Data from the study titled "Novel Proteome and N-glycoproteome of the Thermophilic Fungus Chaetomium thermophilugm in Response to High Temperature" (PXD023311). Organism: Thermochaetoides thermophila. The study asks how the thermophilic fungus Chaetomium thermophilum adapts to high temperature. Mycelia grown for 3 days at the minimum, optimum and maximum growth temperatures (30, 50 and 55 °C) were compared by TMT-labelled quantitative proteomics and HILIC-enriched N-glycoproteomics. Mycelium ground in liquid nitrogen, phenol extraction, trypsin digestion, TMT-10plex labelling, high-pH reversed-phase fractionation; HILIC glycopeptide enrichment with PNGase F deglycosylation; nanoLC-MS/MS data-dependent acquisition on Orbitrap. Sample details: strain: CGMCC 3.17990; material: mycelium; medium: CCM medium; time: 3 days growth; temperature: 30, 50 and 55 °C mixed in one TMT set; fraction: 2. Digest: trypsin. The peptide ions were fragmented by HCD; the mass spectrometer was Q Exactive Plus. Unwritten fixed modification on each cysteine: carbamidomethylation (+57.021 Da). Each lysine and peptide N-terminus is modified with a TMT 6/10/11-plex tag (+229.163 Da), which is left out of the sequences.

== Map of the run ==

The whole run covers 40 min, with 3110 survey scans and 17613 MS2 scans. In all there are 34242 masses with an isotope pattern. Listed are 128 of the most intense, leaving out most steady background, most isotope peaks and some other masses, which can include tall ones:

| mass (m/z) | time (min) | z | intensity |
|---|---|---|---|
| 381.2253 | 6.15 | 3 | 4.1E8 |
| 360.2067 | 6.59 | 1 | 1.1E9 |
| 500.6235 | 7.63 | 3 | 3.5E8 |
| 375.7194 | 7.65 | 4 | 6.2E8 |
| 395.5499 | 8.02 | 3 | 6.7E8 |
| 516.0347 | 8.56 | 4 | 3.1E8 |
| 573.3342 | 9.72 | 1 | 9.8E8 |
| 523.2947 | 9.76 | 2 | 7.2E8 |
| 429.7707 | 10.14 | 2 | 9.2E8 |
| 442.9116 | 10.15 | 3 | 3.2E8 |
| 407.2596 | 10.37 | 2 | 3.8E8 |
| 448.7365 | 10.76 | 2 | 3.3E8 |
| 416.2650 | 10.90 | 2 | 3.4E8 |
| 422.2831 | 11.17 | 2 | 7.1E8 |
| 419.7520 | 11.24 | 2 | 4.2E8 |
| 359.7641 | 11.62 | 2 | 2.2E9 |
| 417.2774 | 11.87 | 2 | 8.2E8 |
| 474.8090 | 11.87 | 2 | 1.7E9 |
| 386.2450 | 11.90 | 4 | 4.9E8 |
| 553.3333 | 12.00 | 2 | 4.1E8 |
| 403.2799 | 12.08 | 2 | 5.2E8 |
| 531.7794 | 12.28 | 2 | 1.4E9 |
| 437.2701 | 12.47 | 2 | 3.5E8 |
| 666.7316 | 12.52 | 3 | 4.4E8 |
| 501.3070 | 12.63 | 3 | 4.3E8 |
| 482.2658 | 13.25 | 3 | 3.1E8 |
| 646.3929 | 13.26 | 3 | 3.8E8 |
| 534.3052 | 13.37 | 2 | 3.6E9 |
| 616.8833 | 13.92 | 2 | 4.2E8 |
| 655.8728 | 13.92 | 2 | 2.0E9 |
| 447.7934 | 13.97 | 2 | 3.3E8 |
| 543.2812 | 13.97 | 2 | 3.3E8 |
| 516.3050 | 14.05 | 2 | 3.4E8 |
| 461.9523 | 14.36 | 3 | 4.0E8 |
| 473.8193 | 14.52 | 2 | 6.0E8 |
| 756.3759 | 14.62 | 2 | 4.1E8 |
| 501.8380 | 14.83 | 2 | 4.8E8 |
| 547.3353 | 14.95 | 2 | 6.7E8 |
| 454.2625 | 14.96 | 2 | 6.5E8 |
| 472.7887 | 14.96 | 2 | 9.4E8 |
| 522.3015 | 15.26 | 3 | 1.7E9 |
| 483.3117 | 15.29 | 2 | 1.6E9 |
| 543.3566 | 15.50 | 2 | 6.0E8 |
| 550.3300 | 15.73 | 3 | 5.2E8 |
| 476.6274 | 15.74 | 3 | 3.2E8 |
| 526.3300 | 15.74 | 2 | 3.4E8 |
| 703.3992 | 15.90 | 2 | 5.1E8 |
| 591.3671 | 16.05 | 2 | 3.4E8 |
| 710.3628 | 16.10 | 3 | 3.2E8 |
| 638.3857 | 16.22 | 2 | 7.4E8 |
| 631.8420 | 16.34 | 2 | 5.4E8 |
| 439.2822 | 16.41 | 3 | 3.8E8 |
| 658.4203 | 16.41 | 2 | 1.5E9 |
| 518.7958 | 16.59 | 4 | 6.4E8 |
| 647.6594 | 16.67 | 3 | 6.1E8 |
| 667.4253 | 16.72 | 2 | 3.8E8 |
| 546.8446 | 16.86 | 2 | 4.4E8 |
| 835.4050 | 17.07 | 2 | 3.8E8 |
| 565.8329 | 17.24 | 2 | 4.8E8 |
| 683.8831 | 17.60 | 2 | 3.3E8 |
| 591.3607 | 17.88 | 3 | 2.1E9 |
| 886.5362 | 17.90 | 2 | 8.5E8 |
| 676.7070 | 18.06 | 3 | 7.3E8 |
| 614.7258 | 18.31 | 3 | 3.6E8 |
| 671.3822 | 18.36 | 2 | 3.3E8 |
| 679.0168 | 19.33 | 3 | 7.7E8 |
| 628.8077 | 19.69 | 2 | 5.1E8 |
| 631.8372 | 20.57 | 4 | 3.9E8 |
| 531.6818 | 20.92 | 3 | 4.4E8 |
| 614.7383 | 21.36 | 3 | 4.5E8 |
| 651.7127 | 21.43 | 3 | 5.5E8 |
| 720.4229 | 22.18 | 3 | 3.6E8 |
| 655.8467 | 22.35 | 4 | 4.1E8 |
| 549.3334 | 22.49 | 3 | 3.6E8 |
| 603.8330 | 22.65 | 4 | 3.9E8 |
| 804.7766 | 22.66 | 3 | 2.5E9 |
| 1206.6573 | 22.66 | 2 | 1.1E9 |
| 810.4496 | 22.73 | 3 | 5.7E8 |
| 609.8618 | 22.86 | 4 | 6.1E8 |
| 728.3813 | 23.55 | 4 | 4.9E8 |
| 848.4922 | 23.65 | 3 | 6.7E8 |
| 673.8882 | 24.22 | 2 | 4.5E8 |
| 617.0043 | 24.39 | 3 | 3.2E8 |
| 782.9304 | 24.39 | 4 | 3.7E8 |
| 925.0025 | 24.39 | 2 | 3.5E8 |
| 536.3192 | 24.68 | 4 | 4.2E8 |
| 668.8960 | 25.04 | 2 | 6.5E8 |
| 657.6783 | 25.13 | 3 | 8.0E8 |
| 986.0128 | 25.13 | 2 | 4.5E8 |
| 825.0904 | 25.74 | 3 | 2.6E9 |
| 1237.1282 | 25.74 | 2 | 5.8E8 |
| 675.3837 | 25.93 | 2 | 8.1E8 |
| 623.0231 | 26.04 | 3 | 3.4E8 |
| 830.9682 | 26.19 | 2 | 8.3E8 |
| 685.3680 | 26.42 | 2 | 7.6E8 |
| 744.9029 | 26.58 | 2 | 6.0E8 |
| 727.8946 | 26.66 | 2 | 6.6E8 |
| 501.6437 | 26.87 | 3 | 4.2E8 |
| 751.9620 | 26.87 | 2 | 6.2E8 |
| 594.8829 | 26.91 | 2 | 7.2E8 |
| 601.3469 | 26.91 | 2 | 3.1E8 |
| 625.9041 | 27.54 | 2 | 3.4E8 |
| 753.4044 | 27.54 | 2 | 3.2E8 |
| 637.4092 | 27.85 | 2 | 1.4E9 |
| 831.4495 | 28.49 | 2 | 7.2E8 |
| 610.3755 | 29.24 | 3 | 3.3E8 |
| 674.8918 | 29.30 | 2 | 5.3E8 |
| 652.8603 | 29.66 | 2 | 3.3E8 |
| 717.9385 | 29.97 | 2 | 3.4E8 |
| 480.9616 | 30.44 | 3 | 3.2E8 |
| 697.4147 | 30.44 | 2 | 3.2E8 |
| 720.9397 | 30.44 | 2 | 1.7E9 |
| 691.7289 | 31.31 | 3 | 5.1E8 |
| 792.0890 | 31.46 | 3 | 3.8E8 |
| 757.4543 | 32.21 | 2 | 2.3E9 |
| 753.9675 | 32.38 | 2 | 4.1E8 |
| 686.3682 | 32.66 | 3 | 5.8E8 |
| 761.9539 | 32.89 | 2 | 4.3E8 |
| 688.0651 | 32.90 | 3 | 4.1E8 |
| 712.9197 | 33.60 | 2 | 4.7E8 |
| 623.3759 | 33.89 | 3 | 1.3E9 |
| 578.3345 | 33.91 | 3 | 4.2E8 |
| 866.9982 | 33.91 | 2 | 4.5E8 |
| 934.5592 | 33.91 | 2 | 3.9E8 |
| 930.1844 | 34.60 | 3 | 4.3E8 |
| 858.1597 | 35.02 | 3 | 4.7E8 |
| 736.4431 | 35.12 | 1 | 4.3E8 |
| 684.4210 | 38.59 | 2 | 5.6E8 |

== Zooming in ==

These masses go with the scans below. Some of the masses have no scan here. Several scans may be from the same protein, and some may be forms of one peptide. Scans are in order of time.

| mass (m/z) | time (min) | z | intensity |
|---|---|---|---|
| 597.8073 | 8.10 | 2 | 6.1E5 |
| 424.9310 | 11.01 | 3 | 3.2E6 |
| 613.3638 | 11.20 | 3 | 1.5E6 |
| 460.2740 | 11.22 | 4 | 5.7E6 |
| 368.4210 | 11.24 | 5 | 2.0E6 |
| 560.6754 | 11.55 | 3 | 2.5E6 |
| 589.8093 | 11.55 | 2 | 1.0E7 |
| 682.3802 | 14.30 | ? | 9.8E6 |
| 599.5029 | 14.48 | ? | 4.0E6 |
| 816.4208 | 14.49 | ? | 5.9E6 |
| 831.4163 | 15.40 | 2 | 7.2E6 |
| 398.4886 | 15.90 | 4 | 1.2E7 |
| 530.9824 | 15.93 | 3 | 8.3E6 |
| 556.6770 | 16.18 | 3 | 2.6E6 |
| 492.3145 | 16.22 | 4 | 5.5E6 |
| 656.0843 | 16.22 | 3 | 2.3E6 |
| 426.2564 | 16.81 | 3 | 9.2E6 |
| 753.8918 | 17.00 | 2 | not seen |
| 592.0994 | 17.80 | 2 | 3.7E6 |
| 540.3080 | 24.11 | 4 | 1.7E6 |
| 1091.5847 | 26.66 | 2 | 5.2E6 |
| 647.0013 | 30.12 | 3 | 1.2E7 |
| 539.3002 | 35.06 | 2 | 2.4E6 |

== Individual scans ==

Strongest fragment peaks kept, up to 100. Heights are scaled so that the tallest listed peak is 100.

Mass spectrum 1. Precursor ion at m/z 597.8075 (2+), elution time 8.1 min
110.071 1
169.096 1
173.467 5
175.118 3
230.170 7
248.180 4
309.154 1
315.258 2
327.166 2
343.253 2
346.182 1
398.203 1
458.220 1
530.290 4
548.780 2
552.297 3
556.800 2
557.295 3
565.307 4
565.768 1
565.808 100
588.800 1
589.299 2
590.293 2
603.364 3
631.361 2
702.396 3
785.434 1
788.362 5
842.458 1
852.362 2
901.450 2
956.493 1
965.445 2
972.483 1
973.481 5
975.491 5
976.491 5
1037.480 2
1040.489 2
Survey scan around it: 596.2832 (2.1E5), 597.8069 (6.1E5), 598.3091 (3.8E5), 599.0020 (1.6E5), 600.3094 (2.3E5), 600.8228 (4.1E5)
Peptide: LSSNAM[Oxidation]GNR
Estimated confidence: probable
Labelled peaks: 175.12 is y1; 230.17 is tag ion; 315.26 is a1; 343.25 is b1; 346.18 is y3; 565.81 is prec-CH4SO++; 588.80 is prec-H2O++; 589.30 is prec-NH3++; 603.36 is a4; 631.36 is b4; 702.40 is b5; 785.43 is b6-CH4SO; 788.36 is y8-CH4SO; 842.46 is b7-CH4SO; 852.36 is y8; 956.49 is b8-CH4SO

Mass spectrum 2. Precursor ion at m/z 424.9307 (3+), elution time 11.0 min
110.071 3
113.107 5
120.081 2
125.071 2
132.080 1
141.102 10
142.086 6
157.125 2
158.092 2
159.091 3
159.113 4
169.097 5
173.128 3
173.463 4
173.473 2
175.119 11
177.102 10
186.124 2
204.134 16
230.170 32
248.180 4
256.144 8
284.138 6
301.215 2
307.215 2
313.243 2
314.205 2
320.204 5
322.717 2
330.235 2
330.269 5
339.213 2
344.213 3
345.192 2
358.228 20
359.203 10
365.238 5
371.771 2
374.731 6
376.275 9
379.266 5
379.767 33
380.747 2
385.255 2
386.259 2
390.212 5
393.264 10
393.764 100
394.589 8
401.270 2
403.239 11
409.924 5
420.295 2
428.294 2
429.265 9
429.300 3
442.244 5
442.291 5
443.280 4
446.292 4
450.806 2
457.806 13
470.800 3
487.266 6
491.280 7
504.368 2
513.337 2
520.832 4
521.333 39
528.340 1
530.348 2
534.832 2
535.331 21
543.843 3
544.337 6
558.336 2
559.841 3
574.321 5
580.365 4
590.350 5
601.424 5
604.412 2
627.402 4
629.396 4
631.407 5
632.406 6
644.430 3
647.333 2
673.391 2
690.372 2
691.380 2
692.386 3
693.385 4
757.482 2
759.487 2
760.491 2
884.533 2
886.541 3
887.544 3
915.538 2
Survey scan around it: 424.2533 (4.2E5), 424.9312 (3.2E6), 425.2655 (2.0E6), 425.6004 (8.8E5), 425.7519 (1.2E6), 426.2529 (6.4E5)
Peptide: unknown

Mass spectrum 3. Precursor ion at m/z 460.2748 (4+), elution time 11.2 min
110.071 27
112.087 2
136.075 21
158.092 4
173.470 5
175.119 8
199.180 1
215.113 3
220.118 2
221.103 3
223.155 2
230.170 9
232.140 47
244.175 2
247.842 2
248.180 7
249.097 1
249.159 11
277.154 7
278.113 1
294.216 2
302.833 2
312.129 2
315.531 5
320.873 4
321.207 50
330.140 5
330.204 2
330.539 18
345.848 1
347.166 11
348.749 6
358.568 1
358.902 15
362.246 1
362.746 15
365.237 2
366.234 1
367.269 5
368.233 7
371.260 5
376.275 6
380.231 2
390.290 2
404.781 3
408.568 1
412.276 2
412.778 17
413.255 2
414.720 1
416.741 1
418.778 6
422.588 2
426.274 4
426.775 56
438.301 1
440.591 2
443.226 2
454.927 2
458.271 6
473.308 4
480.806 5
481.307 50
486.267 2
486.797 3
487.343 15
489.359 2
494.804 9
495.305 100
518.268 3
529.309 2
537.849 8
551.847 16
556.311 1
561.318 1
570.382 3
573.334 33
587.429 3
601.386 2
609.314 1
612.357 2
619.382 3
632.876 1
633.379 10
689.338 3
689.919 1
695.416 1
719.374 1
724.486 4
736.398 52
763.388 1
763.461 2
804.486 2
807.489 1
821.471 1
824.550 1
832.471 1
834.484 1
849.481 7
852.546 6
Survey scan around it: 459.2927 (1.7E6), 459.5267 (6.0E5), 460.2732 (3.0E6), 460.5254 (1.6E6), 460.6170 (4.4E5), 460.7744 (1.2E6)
Peptide: KHQHIYIIDGR
Estimated confidence: secure
Labelled peaks: 110.07 is immonium H; 112.09 is immonium R-NH3; 136.08 is immonium Y; 158.09 is y1-NH3; 175.12 is y1; 215.11 is y2-NH3; 230.17 is tag ion; 232.14 is y2; 249.16 is IY-CO internal; 277.15 is IY internal; 294.22 is b1++; 330.14 is y3-NH3; 330.54 is b4+++; 347.17 is y3; 362.75 is b2++; 368.23 is b5+++; 422.59 is b6+++; 426.78 is b3++; 443.23 is y4-NH3; 486.80 is b4-NH3++; 495.31 is b4++; 551.85 is b5++; 556.31 is y5-NH3; 573.33 is y5; 587.43 is b1; 633.38 is b6++; 689.92 is b7++; 719.37 is y6-NH3; 724.49 is b2; 736.40 is y6; 824.55 is a3; 849.48 is y7; 852.55 is b3

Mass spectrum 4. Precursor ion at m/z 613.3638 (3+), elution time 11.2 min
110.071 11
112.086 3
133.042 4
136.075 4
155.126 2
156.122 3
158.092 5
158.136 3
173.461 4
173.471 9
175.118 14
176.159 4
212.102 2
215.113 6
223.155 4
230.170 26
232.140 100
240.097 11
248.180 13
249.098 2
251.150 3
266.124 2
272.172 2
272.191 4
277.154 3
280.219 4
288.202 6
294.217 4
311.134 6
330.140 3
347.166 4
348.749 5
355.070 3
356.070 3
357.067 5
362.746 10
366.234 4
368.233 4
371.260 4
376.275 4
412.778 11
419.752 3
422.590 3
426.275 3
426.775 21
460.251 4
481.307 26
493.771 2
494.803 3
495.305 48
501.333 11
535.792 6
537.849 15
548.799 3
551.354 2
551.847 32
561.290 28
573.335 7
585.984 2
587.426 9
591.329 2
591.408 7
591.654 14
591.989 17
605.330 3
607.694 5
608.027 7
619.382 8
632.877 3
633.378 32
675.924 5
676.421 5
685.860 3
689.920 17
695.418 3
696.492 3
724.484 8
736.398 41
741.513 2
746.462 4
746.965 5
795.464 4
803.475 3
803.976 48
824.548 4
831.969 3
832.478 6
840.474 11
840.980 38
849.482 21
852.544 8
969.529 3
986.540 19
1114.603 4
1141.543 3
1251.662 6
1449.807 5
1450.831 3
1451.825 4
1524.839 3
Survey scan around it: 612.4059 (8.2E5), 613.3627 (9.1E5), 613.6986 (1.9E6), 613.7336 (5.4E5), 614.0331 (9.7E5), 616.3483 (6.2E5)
Same neutral mass as scan 3, at another charge and at about the same time. Recurring here: that scan's b6++, b7++, y1, y2, y3, y5, y6 and y7.
Peptide: KHQHIYIIDGR
Estimated confidence: secure
Labelled peaks: 110.07 is immonium H; 112.09 is immonium R-NH3; 136.08 is immonium Y; 158.09 is y1-NH3; 175.12 is y1; 215.11 is y2-NH3; 223.16 is HI-CO internal; 230.17 is tag ion; 232.14 is y2; 251.15 is HI internal; 266.12 is HQ internal; 277.15 is IY internal; 294.22 is b1++; 330.14 is y3-NH3; 347.17 is y3; 362.75 is b2++; 426.78 is b3++; 460.25 is y4; 493.77 is y8++; 495.31 is b4++; 548.80 is y9-H2O++; 551.85 is b5++; 573.34 is y5; 587.43 is b1; 633.38 is b6++; 689.92 is b7++; 696.49 is a2; 724.48 is b2; 736.40 is y6; 746.46 is b8++; 746.97 is b8++ M+1; 795.46 is b9-NH3++; 803.98 is b9++; 824.55 is a3; 832.48 is b10++; 849.48 is y7; 852.54 is b3; 986.54 is y8; 1114.60 is y9; 1251.66 is y10

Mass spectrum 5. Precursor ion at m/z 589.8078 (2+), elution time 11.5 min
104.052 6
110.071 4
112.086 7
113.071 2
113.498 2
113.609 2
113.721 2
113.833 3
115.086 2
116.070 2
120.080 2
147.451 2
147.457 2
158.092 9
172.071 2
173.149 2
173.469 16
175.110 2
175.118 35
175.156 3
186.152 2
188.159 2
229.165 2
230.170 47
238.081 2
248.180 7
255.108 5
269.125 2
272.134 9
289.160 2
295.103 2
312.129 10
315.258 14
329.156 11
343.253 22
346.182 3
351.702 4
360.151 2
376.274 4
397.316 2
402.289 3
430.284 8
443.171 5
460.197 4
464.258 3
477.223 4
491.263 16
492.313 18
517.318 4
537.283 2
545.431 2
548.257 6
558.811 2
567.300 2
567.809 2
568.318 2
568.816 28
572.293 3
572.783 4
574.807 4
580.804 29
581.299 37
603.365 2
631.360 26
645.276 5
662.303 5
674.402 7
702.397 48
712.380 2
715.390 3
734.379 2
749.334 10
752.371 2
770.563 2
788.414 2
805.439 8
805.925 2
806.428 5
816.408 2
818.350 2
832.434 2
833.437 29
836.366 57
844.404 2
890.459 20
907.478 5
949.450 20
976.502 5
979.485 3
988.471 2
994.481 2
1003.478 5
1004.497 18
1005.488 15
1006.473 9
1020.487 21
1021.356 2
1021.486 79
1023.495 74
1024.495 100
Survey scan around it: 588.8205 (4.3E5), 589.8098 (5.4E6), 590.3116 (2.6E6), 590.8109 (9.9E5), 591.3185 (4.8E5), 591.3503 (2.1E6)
Against scan 1, this peptide measures about 16.00 Da lighter. Shared peaks include that scan's b1, b4, b5, y1 and y3. Shifted by that mass: scan 1's y8 to 836.37.
Peptide: LSSNAMGNR
Estimated confidence: secure
Labelled peaks: 104.05 is immonium M; 112.09 is immonium R-NH3; 158.09 is y1-NH3; 172.07 is GN internal; 175.12 is y1; 230.17 is tag ion; 272.13 is y2-NH3; 289.16 is y2; 315.26 is a1; 329.16 is y3-NH3; 343.25 is b1; 346.18 is y3; 360.15 is SSNA internal; 402.29 is a2; 430.28 is b2; 460.20 is y4-NH3; 477.22 is y4; 517.32 is b3; 548.26 is y5; 580.80 is prec-H2O++; 581.30 is prec-NH3++; 603.37 is a4; 631.36 is b4; 645.28 is y6-NH3; 662.30 is y6; 674.40 is a5; 702.40 is b5; 749.33 is y7; 805.44 is a6; 816.41 is b6-NH3; 818.35 is y8-H2O; 833.44 is b6; 836.37 is y8; 890.46 is b7; 976.50 is a8; 1004.50 is b8

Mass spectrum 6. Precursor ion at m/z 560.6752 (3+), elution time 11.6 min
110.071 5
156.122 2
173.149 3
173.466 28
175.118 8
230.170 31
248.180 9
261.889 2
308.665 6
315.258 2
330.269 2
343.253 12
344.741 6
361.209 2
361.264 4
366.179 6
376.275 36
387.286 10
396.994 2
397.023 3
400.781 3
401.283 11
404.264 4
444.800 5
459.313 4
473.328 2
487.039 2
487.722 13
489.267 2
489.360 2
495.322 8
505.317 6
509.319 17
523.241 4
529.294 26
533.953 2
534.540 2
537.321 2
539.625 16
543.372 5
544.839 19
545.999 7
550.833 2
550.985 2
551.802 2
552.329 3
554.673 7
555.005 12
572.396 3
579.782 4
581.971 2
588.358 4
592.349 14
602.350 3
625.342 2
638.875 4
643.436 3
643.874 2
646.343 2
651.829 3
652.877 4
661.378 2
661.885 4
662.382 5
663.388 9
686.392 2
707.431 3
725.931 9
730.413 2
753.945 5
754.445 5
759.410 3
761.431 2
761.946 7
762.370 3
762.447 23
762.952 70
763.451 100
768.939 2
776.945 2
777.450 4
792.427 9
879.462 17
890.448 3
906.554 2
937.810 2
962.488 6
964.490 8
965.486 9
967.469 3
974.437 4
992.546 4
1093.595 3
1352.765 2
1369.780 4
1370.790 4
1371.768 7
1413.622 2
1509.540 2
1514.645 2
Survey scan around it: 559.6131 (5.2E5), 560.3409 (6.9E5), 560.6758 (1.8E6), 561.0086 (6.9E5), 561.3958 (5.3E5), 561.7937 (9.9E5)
Peptide: KTISEASEK
Estimated confidence: secure
Labelled peaks: 230.17 is tag ion; 344.74 is b2++; 376.28 is y1; 401.28 is b3++; 444.80 is b4++; 505.32 is y2; 509.32 is b5++; 544.84 is b6++; 554.67 is prec-H2O+++; 555.01 is prec-NH3+++; 588.36 is b7++; 592.35 is y3; 643.87 is b8-H2O++; 652.88 is b8++; 663.39 is y4; 792.43 is y5; 879.46 is y6; 992.55 is y7; 1093.60 is y8

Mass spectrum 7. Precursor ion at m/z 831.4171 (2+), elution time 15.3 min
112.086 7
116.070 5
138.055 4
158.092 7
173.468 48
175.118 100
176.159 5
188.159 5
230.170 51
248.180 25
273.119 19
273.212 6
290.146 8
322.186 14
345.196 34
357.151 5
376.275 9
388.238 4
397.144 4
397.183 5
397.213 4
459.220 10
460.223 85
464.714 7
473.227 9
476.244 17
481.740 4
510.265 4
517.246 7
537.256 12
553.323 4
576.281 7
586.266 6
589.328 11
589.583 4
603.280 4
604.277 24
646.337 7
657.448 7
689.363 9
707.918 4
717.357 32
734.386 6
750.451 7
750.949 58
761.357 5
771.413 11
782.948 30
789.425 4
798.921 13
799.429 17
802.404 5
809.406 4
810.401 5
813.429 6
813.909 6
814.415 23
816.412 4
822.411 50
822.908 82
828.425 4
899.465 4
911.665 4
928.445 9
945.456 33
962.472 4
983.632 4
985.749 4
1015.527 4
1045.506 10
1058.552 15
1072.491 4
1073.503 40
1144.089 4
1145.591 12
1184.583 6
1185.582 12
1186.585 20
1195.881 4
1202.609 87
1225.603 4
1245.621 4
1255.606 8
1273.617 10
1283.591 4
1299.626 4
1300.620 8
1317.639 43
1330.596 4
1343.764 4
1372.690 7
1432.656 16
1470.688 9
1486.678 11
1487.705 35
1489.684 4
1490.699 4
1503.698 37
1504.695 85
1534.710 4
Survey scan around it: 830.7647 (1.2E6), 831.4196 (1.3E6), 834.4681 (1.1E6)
Peptide: DDGSLNNQLSVDR
Estimated confidence: secure
Labelled peaks: 112.09 is immonium R-NH3; 158.09 is y1-NH3; 175.12 is y1; 230.17 is tag ion; 273.12 is y2-NH3; 290.15 is y2; 345.20 is b1; 357.15 is NNQ internal; 459.22 is y4-NH3; 460.22 is b2; 476.24 is y4; 517.25 is b3; 576.28 is a4; 586.27 is b4-H2O; 589.33 is y5; 604.28 is b4; 689.36 is a5; 717.36 is b5; 813.43 is y7-H2O; 822.41 is prec-H2O++; 822.91 is prec-NH3++; 928.45 is y8-NH3; 945.46 is b7; 1045.51 is a8; 1058.55 is y9; 1073.50 is b8; 1145.59 is y10; 1185.58 is y11-NH3; 1186.59 is b9; 1202.61 is y11; 1245.62 is a10; 1255.61 is b10-H2O; 1273.62 is b10; 1299.63 is y12-H2O; 1300.62 is y12-NH3; 1317.64 is y12; 1372.69 is b11; 1470.69 is b12-NH3; 1487.71 is b12

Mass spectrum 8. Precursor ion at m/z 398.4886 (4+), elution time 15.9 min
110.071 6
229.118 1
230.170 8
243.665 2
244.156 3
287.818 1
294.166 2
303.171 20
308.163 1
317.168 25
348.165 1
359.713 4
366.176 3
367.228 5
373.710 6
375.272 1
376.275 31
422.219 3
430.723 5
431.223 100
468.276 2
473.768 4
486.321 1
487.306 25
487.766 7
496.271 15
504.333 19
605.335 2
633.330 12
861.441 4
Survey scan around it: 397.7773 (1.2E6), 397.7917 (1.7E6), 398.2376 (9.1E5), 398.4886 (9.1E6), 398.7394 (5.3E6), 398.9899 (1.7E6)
Peptide: HEHLDLLQK
Estimated confidence: secure
Labelled peaks: 110.07 is immonium H; 229.12 is LD internal; 230.17 is tag ion; 244.16 is y2-NH3++; 287.82 is b5+++; 308.16 is b3-H2O++; 317.17 is b3++; 366.18 is HLD internal; 367.23 is b1; 373.71 is b4++; 376.28 is y1; 422.22 is b5-H2O++; 431.22 is b5++; 468.28 is a2; 486.32 is y2-H2O; 487.31 is y2-NH3; 487.77 is b6++; 496.27 is b2; 504.33 is y2; 605.34 is a3; 633.33 is b3; 861.44 is b5

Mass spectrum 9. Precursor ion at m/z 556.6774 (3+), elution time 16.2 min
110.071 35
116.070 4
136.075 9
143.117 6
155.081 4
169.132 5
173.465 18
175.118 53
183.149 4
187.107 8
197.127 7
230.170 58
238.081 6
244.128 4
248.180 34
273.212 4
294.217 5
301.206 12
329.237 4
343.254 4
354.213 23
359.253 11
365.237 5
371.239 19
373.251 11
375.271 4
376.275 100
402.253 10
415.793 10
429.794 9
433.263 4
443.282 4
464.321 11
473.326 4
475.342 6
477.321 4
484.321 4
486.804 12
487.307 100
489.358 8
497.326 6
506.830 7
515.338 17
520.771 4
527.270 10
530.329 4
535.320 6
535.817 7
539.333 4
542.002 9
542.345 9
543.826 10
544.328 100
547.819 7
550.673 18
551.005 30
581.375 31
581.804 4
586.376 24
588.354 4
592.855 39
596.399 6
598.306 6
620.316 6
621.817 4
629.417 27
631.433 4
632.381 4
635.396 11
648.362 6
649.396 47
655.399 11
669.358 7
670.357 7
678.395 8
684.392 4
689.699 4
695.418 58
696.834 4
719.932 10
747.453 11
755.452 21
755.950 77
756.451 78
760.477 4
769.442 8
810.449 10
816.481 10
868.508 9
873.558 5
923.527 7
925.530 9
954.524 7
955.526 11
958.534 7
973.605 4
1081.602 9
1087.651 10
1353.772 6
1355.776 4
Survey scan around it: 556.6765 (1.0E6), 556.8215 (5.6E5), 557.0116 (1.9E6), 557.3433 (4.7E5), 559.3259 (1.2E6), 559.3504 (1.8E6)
Peptide: KGTLDNPIPVR
Estimated confidence: secure
Labelled peaks: 169.13 is PV-CO internal; 175.12 is y1; 197.13 is PV internal; 230.17 is tag ion; 294.22 is b1++; 354.21 is y3-NH3; 371.24 is y3; 373.25 is b3++; 429.79 is b4++; 484.32 is y4; 487.31 is b5++; 535.32 is b6-H2O++; 535.82 is b6-NH3++; 544.33 is b6++; 550.67 is prec-H2O+++; 551.01 is prec-NH3+++; 581.38 is y5; 592.86 is b7++; 649.40 is b8++; 678.40 is y6-NH3; 695.42 is y6; 747.45 is b10++; 810.45 is y7; 923.53 is y8; 973.61 is b5; 1081.60 is y10; 1087.65 is b6

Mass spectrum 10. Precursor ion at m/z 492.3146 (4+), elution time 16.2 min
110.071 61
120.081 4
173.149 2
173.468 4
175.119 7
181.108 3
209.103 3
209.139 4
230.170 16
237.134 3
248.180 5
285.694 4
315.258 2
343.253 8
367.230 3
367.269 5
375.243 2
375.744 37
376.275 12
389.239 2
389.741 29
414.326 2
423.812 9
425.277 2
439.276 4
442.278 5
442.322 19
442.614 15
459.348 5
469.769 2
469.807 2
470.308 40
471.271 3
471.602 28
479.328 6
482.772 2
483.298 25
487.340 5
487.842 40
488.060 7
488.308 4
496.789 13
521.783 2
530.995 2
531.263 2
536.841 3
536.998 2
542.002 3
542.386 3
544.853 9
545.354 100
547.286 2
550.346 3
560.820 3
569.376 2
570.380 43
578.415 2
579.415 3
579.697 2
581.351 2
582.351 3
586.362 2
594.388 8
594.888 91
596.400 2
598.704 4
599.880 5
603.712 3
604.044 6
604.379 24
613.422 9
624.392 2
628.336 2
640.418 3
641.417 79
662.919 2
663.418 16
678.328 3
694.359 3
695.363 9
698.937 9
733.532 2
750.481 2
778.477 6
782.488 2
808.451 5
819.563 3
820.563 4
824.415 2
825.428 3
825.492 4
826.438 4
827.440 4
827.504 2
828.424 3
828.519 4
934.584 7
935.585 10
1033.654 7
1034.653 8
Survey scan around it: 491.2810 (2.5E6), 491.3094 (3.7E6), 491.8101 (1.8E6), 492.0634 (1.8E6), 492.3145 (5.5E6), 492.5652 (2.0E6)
Peptide: LVQAHVDQLKK
Estimated confidence: secure
Labelled peaks: 110.07 is immonium H; 181.11 is AH-CO internal; 209.10 is AH internal; 209.14 is HV-CO internal; 230.17 is tag ion; 237.13 is HV internal; 315.26 is a1; 343.25 is b1; 367.27 is y2++; 376.28 is y1; 389.74 is b5++; 414.33 is a2; 423.81 is y3++; 439.28 is b6++; 442.32 is b2; 442.61 is y7+++; 479.33 is y4-NH3++; 487.84 is y4++; 488.06 is prec-NH3++++; 488.31 is prec-NH3++++ M+1; 496.79 is b7++; 531.00 is b10+++; 536.84 is y5-NH3++; 542.00 is y10+++; 542.39 is a3; 545.35 is y5++; 560.82 is b8++; 570.38 is b3; 594.89 is y6++; 613.42 is a4; 624.39 is b4-NH3; 641.42 is b4; 663.42 is y7++; 698.94 is y8++; 733.53 is y2; 750.48 is a5; 778.48 is b5

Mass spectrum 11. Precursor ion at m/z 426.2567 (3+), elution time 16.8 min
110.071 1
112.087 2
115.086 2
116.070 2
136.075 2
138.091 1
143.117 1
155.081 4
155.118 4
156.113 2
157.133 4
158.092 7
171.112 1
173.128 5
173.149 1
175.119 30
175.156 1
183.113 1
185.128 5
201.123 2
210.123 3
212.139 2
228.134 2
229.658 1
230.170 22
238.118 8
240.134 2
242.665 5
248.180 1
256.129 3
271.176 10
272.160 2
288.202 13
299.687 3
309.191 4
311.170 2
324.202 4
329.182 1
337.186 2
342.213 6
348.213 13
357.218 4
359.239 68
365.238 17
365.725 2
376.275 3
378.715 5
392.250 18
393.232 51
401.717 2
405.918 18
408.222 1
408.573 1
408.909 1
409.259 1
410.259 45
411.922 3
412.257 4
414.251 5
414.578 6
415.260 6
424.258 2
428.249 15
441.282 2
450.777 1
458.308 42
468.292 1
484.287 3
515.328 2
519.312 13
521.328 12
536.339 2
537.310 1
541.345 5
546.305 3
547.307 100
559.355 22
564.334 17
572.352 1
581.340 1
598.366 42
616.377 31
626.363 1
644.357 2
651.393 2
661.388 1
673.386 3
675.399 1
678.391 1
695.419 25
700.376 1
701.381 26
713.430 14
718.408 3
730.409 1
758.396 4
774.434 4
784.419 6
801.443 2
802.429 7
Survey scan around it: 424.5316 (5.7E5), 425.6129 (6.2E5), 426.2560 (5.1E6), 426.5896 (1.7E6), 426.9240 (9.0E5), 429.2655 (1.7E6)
Peptide: none found

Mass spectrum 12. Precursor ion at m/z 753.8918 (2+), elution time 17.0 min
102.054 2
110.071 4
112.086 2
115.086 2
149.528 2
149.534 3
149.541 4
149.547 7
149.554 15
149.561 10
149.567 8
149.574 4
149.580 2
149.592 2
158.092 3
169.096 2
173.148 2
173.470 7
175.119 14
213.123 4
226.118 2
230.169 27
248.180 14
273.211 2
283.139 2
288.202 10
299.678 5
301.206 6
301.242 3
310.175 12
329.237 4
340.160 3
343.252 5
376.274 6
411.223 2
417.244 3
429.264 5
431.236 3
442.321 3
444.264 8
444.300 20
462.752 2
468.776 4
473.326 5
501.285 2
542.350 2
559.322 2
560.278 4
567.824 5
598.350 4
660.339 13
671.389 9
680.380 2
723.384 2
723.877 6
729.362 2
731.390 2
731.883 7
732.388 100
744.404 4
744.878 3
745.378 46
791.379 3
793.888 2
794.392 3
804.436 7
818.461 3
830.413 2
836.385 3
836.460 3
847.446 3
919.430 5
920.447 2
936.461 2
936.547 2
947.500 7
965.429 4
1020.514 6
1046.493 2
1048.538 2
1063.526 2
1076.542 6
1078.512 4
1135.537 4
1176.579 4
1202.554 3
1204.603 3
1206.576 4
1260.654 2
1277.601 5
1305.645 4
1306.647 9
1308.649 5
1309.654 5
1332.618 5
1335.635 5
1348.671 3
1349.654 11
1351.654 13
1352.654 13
Peptide: AQLEFEEQQR
Estimated confidence: secure
Labelled peaks: 102.05 is immonium E; 112.09 is immonium R-NH3; 158.09 is y1-NH3; 175.12 is y1; 230.17 is tag ion; 273.21 is a1; 301.21 is b1; 429.26 is b2; 431.24 is y3; 542.35 is b3; 560.28 is y4; 671.39 is b4; 744.88 is prec-H2O++; 745.38 is prec-NH3++; 818.46 is b5; 836.39 is y6; 947.50 is b6; 965.43 is y7; 1076.54 is b7; 1078.51 is y8; 1204.60 is b8; 1206.58 is y9

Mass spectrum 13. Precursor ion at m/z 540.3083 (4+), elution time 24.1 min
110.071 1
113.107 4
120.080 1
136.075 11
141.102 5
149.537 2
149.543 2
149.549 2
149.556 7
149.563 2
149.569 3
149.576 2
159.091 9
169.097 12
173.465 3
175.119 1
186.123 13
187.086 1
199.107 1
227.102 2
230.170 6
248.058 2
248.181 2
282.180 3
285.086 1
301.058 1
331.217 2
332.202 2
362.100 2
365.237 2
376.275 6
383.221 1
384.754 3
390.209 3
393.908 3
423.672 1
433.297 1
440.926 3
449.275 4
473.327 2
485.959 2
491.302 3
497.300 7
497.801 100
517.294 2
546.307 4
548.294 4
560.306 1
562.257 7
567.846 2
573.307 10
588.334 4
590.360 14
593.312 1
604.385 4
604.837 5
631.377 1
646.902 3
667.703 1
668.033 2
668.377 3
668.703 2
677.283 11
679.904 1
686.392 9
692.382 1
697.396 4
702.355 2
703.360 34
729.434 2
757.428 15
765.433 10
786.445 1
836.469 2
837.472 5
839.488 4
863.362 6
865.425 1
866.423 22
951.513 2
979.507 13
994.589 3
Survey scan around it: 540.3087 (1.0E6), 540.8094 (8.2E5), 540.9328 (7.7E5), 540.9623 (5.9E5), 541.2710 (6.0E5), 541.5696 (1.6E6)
Peptide: unassigned

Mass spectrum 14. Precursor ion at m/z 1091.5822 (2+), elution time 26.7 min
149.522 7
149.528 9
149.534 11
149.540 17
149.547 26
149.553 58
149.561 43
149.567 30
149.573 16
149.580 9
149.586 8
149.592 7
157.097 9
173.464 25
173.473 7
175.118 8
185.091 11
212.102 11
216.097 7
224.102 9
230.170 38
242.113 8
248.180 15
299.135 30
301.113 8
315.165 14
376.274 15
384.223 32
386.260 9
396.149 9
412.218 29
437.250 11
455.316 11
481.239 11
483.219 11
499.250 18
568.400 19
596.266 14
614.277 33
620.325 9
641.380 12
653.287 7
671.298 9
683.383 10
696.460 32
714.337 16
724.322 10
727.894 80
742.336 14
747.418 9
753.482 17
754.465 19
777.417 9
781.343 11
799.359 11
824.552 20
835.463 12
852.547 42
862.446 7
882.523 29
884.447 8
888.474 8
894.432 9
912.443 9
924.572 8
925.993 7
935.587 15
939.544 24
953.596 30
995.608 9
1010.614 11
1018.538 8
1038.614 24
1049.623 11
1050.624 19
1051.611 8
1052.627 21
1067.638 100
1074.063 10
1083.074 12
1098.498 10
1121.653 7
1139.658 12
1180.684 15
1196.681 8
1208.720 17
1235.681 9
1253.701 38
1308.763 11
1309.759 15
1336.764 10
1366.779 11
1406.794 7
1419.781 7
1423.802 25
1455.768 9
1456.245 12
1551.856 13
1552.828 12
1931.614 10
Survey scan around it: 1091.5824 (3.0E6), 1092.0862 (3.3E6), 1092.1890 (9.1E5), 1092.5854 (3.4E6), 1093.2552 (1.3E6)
Peptide: none found

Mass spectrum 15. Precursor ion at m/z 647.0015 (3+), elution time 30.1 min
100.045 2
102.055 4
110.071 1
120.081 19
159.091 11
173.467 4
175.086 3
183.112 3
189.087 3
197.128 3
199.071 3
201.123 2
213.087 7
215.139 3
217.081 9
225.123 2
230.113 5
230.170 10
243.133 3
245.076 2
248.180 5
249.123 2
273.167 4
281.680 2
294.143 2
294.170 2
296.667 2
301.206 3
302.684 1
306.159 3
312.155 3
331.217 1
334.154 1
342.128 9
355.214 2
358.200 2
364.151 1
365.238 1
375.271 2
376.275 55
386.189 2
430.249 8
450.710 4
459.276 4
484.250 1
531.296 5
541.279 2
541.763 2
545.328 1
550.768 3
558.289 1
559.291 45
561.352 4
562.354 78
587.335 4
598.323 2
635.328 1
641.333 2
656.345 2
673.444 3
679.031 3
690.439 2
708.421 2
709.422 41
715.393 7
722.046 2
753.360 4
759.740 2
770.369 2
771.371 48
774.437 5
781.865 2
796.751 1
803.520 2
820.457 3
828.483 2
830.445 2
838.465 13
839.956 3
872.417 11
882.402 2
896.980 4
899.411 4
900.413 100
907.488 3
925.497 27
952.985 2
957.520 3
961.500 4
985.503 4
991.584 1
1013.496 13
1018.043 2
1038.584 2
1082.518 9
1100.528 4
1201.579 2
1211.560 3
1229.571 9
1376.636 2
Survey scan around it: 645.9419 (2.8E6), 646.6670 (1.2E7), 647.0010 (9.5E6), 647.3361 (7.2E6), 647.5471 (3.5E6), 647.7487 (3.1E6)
Peptide: AEEPDEISEFWK selected as M+1
Estimated confidence: secure
Labelled peaks: 102.06 is immonium E; 120.08 is immonium F; 159.09 is immonium W; 183.11 is IS-H2O internal; 189.09 is SE-CO internal; 199.07 is SE-H2O internal; 201.12 is IS internal; 213.09 is PD internal; 215.14 is EI-CO internal; 217.08 is SE internal; 225.12 is EI-H2O internal; 230.17 is tag ion; 243.13 is EI internal; 245.08 is DE internal; 273.17 is y2-NH3++; 281.68 is y2++; 301.21 is b1; 306.16 is FW-CO internal; 334.15 is FW internal; 342.13 is EPD internal; 355.21 is y3++; 364.15 is SEF internal; 376.28 is y1; 430.25 is b2; 531.30 is a3; 541.28 is b3-H2O; 545.33 is y2-NH3; 559.29 is b3; 562.35 is y2; 656.35 is b4; 709.42 is y3; 753.36 is b5-H2O; 771.37 is b5; 820.46 is y4-H2O; 838.47 is y4; 872.42 is a6; 882.40 is b6-H2O; 900.41 is b6; 907.49 is y5-H2O; 925.50 is y5; 985.50 is a7; 1013.50 is b7; 1038.58 is y6; 1082.52 is b8-H2O; 1100.53 is b8; 1201.58 is a9; 1211.56 is b9-H2O; 1229.57 is b9; 1376.64 is b10

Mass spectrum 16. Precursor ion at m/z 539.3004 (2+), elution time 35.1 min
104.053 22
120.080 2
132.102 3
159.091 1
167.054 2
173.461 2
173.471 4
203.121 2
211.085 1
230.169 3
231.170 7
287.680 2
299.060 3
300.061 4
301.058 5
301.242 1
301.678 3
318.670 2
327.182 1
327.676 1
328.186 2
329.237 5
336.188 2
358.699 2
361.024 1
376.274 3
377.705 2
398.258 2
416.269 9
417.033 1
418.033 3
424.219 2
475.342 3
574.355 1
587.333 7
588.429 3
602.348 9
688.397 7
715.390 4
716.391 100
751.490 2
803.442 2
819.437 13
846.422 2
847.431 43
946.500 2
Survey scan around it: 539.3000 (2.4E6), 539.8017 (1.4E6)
Peptide: VSWNMVL
Estimated confidence: secure
Labelled peaks: 104.05 is immonium M; 132.10 is y1; 159.09 is immonium W; 230.17 is tag ion; 231.17 is y2; 301.24 is a1; 329.24 is b1; 398.26 is b2-H2O; 416.27 is b2; 574.36 is a3; 602.35 is b3; 688.40 is a4; 716.39 is b4; 819.44 is a5; 847.43 is b5; 946.50 is b6

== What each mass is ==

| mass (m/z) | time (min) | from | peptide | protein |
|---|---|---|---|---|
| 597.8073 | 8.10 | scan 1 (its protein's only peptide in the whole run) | LSSNAM[Oxidation]GNR | Peptide hydrolase (G0SH07) (rests on one peptide) |
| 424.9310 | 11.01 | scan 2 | not assigned | - |
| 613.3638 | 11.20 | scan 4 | KHQHIYIIDGR | Rhodanese domain-containing protein (G0SFT0) |
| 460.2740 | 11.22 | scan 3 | KHQHIYIIDGR | Rhodanese domain-containing protein (G0SFT0) |
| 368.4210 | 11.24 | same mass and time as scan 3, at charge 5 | KHQHIYIIDGR | Rhodanese domain-containing protein (G0SFT0) |
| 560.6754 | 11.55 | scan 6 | KTISEASEK | Reverse transcriptase domain-containing protein (G0S062) |
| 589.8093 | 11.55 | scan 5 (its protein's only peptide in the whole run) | LSSNAMGNR | Peptide hydrolase (G0SH07) (rests on one peptide) |
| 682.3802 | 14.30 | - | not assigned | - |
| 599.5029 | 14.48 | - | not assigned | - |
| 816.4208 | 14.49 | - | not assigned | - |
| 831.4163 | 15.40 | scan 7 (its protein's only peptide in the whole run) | DDGSLNNQLSVDR | Delta-aminolevulinic acid dehydratase (G0SDI8) (rests on one peptide) |
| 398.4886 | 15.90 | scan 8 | HEHLDLLQK | Uncharacterized protein (G0S106) |
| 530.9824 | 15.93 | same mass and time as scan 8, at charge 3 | HEHLDLLQK | Uncharacterized protein (G0S106) |
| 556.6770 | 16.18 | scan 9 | KGTLDNPIPVR | Cytochrome c oxidase subunit 4, mitochondrial (G0SFW7) |
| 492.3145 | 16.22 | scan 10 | LVQAHVDQLKK | Reverse transcriptase domain-containing protein (G0S062) |
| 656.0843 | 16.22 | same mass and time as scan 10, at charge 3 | LVQAHVDQLKK | Reverse transcriptase domain-containing protein (G0S062) |
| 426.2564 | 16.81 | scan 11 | not assigned | - |
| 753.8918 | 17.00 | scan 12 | AQLEFEEQQR | Uncharacterized protein (G0S106) |
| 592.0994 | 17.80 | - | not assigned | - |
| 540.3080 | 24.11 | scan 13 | not assigned | - |
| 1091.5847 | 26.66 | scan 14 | not assigned | - |
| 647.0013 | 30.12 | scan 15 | AEEPDEISEFWK selected as M+1 | Uncharacterized protein (G0S106) |
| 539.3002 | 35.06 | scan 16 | VSWNMVL | Reverse transcriptase domain-containing protein (G0S062) |

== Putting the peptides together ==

- Scans 6, 10 and 16: 3 peptides of Reverse transcriptase domain-containing protein (CTHT_0008870, G0S062, Chaetomium thermophilum). These scans cover residues 198-206, 626-636 and 908-914 of its 914 residues.
- Scans 8, 12 and 15: 3 peptides of Uncharacterized protein (CTHT_0011900, G0S106, Chaetomium thermophilum). These scans cover residues 299-310, 345-354 and 459-467 of its 1050 residues.